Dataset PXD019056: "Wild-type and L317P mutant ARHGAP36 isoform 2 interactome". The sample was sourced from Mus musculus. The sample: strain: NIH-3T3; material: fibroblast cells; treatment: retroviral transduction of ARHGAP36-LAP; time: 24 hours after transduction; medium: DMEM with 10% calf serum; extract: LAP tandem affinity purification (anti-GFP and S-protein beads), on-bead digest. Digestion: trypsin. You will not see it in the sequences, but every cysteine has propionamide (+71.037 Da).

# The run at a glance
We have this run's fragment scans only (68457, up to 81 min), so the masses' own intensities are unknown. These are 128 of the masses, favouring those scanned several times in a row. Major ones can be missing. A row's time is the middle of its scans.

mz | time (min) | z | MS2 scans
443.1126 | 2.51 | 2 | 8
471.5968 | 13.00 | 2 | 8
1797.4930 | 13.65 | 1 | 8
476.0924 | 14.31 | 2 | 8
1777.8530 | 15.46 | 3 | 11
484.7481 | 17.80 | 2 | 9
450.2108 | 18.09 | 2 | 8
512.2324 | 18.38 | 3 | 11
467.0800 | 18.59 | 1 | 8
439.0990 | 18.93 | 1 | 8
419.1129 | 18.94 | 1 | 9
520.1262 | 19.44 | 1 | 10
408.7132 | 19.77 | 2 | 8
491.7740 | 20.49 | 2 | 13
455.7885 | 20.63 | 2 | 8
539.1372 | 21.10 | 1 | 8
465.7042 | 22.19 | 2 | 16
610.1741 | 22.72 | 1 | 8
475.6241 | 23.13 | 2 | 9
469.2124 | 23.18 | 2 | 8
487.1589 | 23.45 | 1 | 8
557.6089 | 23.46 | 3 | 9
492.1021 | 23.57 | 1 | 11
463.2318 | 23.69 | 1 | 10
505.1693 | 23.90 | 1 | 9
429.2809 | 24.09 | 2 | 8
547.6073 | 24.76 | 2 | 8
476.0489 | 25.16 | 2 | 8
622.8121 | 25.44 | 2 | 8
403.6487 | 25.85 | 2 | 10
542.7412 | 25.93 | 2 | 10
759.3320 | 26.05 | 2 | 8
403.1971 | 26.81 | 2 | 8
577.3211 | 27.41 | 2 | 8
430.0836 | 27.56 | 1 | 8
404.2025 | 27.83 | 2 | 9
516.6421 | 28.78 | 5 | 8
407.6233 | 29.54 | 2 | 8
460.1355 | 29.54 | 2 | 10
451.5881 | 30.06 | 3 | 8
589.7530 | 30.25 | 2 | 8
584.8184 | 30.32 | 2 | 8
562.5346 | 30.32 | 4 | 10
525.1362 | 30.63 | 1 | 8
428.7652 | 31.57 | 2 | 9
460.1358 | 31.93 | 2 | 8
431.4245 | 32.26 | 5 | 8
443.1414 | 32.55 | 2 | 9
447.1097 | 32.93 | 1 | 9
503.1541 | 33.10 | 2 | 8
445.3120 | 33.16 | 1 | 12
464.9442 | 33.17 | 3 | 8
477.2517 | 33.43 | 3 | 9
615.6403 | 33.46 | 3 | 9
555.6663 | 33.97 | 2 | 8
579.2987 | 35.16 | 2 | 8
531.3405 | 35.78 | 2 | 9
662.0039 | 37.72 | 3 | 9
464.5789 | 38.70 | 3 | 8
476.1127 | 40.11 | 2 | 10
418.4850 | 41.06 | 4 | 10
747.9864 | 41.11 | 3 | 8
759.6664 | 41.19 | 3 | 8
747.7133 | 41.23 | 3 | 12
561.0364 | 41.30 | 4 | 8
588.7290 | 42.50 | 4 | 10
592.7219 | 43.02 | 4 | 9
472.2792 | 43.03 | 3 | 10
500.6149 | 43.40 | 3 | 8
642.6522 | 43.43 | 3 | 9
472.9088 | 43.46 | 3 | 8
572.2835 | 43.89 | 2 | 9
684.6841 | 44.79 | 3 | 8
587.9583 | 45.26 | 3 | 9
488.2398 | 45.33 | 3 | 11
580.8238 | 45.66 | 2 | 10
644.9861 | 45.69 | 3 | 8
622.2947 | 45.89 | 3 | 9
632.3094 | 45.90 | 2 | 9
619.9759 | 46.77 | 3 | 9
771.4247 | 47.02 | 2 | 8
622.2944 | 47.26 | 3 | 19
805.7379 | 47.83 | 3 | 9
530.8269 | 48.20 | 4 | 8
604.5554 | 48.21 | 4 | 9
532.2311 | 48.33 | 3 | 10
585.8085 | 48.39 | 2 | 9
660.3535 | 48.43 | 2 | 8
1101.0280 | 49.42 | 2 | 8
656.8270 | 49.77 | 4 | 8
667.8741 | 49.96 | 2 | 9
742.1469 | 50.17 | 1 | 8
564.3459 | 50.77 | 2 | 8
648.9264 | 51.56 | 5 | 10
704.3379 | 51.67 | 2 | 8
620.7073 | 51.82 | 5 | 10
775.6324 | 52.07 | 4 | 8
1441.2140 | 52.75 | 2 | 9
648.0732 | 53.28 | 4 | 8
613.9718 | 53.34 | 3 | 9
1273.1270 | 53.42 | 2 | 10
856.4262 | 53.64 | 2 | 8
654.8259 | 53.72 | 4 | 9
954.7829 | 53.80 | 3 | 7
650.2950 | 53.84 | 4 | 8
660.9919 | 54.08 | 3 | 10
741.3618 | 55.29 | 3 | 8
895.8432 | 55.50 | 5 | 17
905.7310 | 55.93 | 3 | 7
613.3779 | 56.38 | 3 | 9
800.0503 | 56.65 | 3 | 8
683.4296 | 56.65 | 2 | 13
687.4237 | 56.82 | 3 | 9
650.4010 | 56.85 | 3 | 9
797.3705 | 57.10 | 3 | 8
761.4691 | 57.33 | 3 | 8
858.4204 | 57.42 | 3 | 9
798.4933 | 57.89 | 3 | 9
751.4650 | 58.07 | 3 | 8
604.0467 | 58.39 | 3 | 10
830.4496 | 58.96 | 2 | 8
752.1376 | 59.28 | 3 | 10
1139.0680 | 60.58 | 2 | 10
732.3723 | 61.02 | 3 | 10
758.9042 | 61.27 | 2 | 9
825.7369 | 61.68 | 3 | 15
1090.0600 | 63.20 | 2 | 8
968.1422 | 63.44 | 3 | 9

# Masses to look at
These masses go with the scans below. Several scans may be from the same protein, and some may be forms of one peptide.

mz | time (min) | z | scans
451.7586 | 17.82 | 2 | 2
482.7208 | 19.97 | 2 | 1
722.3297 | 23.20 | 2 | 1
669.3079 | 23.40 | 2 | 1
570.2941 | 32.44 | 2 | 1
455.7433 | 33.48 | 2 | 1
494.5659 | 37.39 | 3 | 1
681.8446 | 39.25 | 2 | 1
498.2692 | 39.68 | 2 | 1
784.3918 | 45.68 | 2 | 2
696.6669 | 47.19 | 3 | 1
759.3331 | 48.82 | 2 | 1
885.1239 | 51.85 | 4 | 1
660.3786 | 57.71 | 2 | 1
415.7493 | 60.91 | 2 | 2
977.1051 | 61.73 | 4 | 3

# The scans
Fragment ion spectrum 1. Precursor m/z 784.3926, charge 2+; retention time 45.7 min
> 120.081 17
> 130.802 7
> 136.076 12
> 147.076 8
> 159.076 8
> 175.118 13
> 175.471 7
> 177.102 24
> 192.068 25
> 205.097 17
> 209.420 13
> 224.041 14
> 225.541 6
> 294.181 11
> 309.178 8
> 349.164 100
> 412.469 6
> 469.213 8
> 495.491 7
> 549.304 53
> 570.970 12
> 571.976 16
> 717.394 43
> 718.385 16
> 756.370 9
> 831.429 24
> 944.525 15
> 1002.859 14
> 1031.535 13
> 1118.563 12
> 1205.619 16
Peptide call: GFGTSSSLNPAPSAFK
Estimated probability: 99%
Source protein: Nuclear pore complex protein Nup153 (Nup153, E9Q3G8)
Ions assigned: {"294.18": "y2", "549.30": "y5", "717.39": "y7", "831.43": "y8", "944.53": "y9", "1205.62": "y12", "205.10": "b2", "177.10": "a2", "159.08": "int GT", "120.08": "imm F"}

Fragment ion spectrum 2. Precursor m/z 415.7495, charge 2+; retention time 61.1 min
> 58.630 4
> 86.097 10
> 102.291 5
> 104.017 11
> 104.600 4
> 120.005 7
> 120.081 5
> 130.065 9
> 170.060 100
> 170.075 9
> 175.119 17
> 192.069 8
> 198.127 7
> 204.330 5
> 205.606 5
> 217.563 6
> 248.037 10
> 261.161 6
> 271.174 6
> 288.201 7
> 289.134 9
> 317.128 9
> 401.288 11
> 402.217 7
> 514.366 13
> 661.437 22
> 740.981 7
Peptide call: ACAILIR
Estimated probability: 85%
Close rivals: NNSLILR with an M+1 precursor (10%)
The fragments do not clearly separate these candidates.
Source protein: Microtubule-actin cross-linking factor 1, isoforms 1/2/3/4 (Macf1, Q9QXZ0)
Ions assigned (best match): {"175.12": "y1", "288.20": "y2", "401.29": "y3", "514.37": "y4", "317.13": "b3", "271.17": "y2-NH3", "289.13": "a3", "86.10": "imm L/I"}

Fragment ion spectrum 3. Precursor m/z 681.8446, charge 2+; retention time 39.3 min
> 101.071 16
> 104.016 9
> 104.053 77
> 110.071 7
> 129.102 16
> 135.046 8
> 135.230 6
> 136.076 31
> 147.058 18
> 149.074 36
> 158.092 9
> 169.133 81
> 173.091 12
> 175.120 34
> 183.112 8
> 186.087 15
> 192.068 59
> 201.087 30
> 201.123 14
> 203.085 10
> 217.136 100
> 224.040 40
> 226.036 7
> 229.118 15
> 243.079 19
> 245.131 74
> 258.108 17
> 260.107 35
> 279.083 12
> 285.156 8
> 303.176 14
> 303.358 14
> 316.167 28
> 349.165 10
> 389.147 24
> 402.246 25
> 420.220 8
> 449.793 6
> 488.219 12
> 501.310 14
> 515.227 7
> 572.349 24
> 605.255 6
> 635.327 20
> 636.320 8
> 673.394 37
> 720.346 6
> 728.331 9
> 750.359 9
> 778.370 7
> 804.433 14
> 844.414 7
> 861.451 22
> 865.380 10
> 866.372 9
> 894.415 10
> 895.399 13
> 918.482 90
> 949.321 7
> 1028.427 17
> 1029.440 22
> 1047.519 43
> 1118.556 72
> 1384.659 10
Peptide call: LMAEGGMTAVVQR
Estimated probability: 99%
Source protein: Activating molecule in BECN1-regulated autophagy protein 1 (Ambra1, A2AH22)
Ions assigned: {"175.12": "y1", "303.18": "y2", "402.25": "y3", "501.31": "y4", "572.35": "y5", "673.39": "y6", "804.43": "y7", "861.45": "y8", "918.48": "y9", "1047.52": "y10", "1118.56": "y11", "245.13": "b2", "316.17": "b3", "158.09": "y1-NH3", "217.14": "a2", "173.09": "int TA", "201.09": "int AE", "203.09": "int MA", "258.11": "int AEG", "389.15": "int MAEG", "101.07": "imm Q", "104.05": "imm M"}

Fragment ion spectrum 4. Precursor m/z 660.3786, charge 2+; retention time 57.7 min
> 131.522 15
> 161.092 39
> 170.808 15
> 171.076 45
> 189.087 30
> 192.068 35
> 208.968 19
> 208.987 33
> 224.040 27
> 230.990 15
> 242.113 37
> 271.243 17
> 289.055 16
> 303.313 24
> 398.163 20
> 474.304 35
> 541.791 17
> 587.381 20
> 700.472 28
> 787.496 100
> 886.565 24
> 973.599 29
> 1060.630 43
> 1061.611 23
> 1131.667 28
Peptide call: TSASSVSLLSVLR
Estimated probability: 99%
Source protein: Activating molecule in BECN1-regulated autophagy protein 1 (Ambra1, A2AH22)
Ions assigned: {"474.30": "y4", "587.38": "y5", "700.47": "y6", "787.50": "y7", "886.57": "y8", "973.60": "y9", "1060.63": "y10", "1131.67": "y11", "189.09": "b2", "171.08": "b2-H2O", "242.11": "b3-H2O", "161.09": "a2"}

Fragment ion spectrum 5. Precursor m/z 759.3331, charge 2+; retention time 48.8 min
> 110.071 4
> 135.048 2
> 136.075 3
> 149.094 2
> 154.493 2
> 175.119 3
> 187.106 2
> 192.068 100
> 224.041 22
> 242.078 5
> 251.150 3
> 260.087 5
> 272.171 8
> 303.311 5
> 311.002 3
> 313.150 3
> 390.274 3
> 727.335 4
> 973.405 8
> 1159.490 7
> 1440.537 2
Peptide call: DGSVSVMDYYEPR
Estimated probability: 99%
Source protein: CD109 antigen (Cd109, Q8R422)
Ions assigned: {"175.12": "y1", "272.17": "y2", "727.34": "y5", "973.41": "y7", "1159.49": "y9", "260.09": "b3", "242.08": "b3-H2O", "136.08": "imm Y"}

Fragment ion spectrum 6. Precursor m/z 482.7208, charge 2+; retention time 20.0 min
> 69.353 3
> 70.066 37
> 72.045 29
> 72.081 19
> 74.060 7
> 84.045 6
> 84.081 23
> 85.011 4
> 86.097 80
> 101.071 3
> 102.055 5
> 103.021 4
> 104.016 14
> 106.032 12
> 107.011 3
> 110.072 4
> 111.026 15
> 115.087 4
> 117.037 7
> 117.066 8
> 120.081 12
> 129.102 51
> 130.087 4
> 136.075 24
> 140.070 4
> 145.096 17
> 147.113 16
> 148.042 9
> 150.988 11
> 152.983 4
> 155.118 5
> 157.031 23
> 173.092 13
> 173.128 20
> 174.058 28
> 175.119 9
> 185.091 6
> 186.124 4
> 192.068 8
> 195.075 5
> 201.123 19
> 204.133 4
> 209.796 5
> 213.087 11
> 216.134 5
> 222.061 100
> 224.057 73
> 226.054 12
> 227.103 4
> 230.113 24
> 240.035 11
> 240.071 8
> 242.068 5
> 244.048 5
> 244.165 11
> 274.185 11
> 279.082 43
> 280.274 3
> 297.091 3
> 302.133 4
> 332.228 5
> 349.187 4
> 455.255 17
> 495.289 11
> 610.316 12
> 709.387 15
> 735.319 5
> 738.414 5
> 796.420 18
Peptide call: unassigned

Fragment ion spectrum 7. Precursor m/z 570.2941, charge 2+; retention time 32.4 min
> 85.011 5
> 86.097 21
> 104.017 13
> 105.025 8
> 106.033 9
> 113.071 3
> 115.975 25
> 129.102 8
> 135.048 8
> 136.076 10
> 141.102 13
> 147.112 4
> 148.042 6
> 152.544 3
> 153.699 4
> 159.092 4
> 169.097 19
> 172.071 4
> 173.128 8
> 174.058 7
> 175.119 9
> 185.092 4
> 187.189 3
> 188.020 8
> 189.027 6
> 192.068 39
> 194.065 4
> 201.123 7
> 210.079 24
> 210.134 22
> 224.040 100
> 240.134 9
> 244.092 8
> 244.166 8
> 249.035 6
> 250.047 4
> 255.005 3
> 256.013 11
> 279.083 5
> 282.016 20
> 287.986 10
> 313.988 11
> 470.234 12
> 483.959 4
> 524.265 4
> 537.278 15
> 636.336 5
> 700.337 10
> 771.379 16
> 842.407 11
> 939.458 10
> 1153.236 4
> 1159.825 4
Peptide call: LSPAAYYAQR
Estimated probability: 99%
Source protein: Activating molecule in BECN1-regulated autophagy protein 1 (Ambra1, A2AH22)
Ions assigned: {"175.12": "y1", "537.28": "y4", "700.34": "y5", "771.38": "y6", "842.41": "y7", "939.46": "y8", "470.23": "y8^2", "201.12": "b2", "173.13": "a2", "240.13": "int PAA", "86.10": "imm L/I", "136.08": "imm Y"}

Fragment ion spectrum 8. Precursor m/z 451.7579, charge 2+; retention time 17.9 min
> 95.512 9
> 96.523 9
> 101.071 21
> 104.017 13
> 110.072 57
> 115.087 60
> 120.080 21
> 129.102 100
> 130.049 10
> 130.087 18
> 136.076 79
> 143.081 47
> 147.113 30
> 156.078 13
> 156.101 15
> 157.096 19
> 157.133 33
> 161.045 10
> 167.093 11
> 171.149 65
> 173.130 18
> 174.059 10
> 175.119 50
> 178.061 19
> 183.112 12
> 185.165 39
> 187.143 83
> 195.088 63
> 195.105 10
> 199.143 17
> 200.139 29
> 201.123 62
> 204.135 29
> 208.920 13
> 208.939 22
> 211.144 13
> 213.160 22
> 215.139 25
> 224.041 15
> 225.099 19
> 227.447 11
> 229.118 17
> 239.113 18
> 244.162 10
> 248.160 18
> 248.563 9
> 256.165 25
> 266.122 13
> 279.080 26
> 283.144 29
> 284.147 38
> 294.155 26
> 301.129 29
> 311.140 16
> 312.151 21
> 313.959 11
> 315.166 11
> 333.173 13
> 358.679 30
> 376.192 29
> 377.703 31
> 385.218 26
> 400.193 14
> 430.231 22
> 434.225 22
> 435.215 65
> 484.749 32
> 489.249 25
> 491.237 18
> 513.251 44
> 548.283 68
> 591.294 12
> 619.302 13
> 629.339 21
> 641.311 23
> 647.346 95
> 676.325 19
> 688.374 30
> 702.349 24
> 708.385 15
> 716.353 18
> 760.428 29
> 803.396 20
Peptide call: AAIVYHTK
Estimated probability: 99%
Source protein: FMR1-interacting protein NUFIP2 (Nufip2, Q5F2E7)
Ions assigned: {"147.11": "y1", "248.16": "y2", "385.22": "y3", "548.28": "y4", "647.35": "y5", "760.43": "y6", "143.08": "b2", "256.17": "b3", "129.10": "y1-H2O", "130.09": "y1-NH3", "629.34": "y5-H2O", "115.09": "a2", "110.07": "imm H", "136.08": "imm Y"}

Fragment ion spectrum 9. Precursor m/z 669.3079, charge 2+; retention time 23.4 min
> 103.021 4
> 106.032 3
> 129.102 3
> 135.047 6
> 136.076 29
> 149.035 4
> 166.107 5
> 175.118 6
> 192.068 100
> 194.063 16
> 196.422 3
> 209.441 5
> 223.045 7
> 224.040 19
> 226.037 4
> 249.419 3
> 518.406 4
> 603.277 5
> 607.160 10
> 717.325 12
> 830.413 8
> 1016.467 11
Peptide call: TGYGEINGNAGER
Estimated probability: 90%
Source protein: FMR1-interacting protein NUFIP2 (Nufip2, Q5F2E7)
Ions assigned: {"175.12": "y1", "603.28": "y6", "717.33": "y7", "830.41": "y8", "1016.47": "y10", "136.08": "imm Y"}

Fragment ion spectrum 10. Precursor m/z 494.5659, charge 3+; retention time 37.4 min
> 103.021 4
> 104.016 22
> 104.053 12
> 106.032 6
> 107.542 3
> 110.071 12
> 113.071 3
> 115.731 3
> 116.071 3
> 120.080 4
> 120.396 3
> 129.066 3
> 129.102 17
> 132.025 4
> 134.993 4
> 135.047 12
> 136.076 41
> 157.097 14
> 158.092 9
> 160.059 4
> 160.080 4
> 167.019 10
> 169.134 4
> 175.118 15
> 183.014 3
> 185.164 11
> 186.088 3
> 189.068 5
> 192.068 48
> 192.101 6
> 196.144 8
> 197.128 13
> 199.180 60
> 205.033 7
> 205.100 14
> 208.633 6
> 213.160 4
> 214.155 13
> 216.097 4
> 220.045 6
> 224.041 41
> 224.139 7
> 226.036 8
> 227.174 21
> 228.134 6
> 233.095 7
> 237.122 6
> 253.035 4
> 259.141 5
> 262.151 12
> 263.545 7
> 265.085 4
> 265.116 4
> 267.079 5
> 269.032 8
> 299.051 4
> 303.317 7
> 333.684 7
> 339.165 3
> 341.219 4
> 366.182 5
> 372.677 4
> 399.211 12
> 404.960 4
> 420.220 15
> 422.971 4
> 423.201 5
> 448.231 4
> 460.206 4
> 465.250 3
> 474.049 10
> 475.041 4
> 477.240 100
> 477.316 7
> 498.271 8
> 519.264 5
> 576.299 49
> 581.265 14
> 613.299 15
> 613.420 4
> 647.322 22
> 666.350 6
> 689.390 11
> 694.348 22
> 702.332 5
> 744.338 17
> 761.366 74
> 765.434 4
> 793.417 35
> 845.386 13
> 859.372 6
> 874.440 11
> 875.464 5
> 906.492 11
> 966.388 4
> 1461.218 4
Peptide call: QLYTMTMDVHSR
Estimated probability: 99%
Source protein: RNA cytidine acetyltransferase (Nat10, Q8K224)
Ions assigned: {"175.12": "y1", "262.15": "y2", "399.21": "y3", "498.27": "y4", "613.30": "y5", "744.34": "y6", "372.68": "y6^2", "845.39": "y7", "423.20": "y7^2", "158.09": "y1-NH3", "224.14": "b2-H2O", "966.39": "b8-H2O", "214.16": "a2", "104.05": "imm M", "110.07": "imm H", "136.08": "imm Y"}
Likely also present: SQIHDIVLVGGSTR (3+), giving b2 216.10, y4 420.22, y5 477.24, b5 581.27, y7 689.39, b6 694.35, b7 793.42

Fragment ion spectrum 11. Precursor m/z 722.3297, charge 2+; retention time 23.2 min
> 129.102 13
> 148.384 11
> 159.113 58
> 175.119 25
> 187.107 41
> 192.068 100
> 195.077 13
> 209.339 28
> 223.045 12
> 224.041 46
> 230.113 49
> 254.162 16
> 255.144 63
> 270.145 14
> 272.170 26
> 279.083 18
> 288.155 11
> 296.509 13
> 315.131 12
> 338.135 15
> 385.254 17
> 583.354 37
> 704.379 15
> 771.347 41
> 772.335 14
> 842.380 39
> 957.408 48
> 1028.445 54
Peptide call: SVTQADAGTYTCR
Estimated probability: 99%
Source protein: Kin of IRRE-like protein 1 (Kirrel1, Q80W68)
Ions assigned: {"175.12": "y1", "771.35": "y6", "842.38": "y7", "957.41": "y8", "1028.45": "y9", "187.11": "b2", "288.16": "b3", "270.15": "b3-H2O", "159.11": "a2", "230.11": "int AGT", "315.13": "int QAD"}

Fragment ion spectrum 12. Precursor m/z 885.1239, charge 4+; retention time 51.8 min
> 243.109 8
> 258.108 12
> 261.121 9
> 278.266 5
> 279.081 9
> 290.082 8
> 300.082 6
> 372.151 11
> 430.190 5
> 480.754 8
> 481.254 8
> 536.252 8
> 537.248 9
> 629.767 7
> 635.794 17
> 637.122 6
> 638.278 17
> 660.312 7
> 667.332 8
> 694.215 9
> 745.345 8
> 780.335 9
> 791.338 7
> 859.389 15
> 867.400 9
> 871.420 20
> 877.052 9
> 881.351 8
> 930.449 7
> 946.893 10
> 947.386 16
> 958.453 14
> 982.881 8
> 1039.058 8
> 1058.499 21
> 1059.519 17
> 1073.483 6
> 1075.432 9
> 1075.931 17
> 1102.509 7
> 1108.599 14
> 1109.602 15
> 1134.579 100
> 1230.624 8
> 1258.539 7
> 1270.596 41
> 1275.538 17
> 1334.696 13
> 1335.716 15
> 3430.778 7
Peptide call: IEHTYTGGVDSDLGEAMSDCDPDGPLMCHTTK
Estimated probability: 90%
Source protein: 116 kDa U5 small nuclear ribonucleoprotein component (Eftud2, O08810)
Ions assigned: {"660.31": "y5", "791.34": "y6", "1058.50": "y9", "1270.60": "y11", "635.79": "y11^2", "780.34": "y13^2", "881.35": "y15^2", "946.89": "y16^2", "1075.43": "y19^2", "745.35": "b6", "859.39": "b8", "430.19": "b8^2", "958.45": "b9", "1073.48": "b10", "537.25": "b10^2", "1275.54": "b12", "638.28": "b12^2", "258.11": "int GEA", "947.39": "y16^2 iso1", "1075.93": "y19^2 iso1"}

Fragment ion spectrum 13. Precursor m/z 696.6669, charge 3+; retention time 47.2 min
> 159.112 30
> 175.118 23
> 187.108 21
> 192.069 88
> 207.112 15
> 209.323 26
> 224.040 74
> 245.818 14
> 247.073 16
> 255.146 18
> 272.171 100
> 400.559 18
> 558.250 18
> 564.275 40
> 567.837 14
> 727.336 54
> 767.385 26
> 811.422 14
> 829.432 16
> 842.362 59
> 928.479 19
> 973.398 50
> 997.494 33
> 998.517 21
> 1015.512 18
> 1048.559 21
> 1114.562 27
Peptide call: VSNIRDGSVSVMDYYEPR with an M+1 precursor
Estimated probability: 99%
Source protein: CD109 antigen (Cd109, Q8R422)
Ions assigned: {"175.12": "y1", "272.17": "y2", "564.28": "y4", "727.34": "y5", "842.36": "y6", "973.40": "y7", "187.11": "b2", "928.48": "b9", "1015.51": "b10", "255.15": "y2-NH3", "997.49": "b10-H2O", "159.11": "a2", "247.07": "int MD"}

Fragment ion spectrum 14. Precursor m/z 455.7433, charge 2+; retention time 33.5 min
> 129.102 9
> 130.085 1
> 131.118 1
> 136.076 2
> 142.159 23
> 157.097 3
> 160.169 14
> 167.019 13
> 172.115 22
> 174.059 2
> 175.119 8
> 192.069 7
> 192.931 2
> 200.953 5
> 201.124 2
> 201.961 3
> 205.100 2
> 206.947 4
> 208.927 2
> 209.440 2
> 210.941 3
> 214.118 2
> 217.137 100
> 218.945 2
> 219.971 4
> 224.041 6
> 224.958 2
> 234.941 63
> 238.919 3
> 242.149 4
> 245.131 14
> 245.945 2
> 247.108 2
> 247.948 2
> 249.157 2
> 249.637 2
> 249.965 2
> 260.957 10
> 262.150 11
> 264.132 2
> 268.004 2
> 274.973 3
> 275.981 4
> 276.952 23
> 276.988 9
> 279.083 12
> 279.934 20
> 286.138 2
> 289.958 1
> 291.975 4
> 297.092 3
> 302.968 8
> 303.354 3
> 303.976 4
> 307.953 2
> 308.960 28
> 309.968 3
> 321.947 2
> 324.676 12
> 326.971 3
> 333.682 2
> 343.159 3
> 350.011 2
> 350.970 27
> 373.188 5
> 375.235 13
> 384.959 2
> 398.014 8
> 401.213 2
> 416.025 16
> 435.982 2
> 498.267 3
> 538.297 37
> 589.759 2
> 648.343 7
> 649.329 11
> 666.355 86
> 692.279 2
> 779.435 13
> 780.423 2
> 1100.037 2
Peptide call: MIQYLSR
Estimated probability: 99%
Source protein: Activating molecule in BECN1-regulated autophagy protein 1 (Ambra1, A2AH22)
Ions assigned: {"175.12": "y1", "262.15": "y2", "375.24": "y3", "538.30": "y4", "666.36": "y5", "333.68": "y5^2", "779.44": "y6", "245.13": "b2", "373.19": "b3", "649.33": "b5", "648.34": "y5-H2O", "324.68": "y5-H2O^2", "217.14": "a2", "201.12": "int LS", "242.15": "int IQ", "136.08": "imm Y"}

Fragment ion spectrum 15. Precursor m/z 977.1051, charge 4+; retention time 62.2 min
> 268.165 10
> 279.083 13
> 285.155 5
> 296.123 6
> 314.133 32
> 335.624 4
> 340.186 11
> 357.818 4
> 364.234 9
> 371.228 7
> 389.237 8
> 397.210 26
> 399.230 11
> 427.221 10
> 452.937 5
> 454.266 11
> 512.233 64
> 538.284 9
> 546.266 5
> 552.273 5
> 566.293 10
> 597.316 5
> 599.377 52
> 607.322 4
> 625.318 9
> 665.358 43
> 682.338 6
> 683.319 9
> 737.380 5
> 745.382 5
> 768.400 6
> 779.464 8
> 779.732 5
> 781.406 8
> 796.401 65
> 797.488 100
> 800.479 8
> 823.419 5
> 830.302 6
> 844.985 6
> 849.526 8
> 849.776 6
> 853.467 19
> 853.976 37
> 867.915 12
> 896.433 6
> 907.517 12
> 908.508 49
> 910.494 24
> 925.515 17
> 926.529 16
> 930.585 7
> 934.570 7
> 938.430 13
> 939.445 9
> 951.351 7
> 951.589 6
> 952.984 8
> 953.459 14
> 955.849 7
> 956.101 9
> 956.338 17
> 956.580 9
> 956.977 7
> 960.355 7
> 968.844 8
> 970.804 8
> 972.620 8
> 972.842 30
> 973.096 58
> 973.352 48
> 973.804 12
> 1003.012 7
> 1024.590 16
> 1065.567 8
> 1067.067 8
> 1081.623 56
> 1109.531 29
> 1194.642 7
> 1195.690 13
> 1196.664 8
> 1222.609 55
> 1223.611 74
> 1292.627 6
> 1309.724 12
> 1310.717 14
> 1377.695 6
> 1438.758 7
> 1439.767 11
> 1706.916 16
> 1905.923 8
Peptide call: no confident match
A peptide near this m/z would explain some peaks: IHISDVMPTDLPGLEDLGVQPTPLELK (3+), giving b3 364.23, y3 389.24, b5 566.29, y5 599.38, b6 665.36, b7 796.40, y10 1081.62, b10 1109.53, b11 1222.61

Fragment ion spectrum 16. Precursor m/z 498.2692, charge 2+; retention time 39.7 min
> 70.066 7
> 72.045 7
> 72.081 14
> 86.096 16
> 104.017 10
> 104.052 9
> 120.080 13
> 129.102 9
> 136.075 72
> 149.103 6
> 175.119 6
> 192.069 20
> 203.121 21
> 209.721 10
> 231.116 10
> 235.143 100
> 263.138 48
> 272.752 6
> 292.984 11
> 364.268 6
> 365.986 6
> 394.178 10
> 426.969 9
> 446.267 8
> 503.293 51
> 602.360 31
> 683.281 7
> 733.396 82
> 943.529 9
Peptide call: YVMVGLASR
Estimated probability: 99%
Source protein: Activating molecule in BECN1-regulated autophagy protein 1 (Ambra1, A2AH22)
Ions assigned: {"175.12": "y1", "446.27": "y4", "503.29": "y5", "602.36": "y6", "733.40": "y7", "263.14": "b2", "394.18": "b3", "235.14": "a2", "203.12": "int VM-CO", "231.12": "int VM", "72.08": "imm V", "86.10": "imm L/I", "104.05": "imm M", "136.08": "imm Y"}

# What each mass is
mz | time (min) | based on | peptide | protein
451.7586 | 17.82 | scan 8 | AAIVYHTK | Nufip2
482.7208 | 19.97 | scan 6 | unknown | -
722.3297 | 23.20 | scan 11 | SVTQADAGTYTCR | Kirrel1
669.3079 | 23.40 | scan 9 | TGYGEINGNAGER | Nufip2
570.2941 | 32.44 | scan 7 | LSPAAYYAQR | Ambra1
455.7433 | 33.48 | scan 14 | MIQYLSR | Ambra1
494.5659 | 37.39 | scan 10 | QLYTMTMDVHSR | Nat10
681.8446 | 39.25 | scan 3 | LMAEGGMTAVVQR | Ambra1
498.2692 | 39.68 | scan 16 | YVMVGLASR | Ambra1
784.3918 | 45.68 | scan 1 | GFGTSSSLNPAPSAFK | Nup153
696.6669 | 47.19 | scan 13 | VSNIRDGSVSVMDYYEPR with an M+1 precursor | Cd109
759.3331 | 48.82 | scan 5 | DGSVSVMDYYEPR | Cd109
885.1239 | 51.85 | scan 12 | IEHTYTGGVDSDLGEAMSDCDPDGPLMCHTTK | Eftud2
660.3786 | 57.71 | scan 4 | TSASSVSLLSVLR | Ambra1
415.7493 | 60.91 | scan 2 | ACAILIR | Macf1
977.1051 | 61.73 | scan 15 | unknown | -

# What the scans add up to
- Scans 3, 4, 7, 14 and 16: 5 peptides of Activating molecule in BECN1-regulated autophagy protein 1 (Ambra1, A2AH22). These scans cover residues 441-453, 722-738, 956-964 and 1155-1167 of its 1300 residues.
- Scans 5 and 13: 2 peptides of CD109 antigen (Cd109, Q8R422). These scans cover residues 1371-1388 of its 1442 residues.
- Scans 8 and 9: 2 peptides of FMR1-interacting protein NUFIP2 (Nufip2, Q5F2E7). These scans cover residues 93-105 and 657-664 of its 692 residues.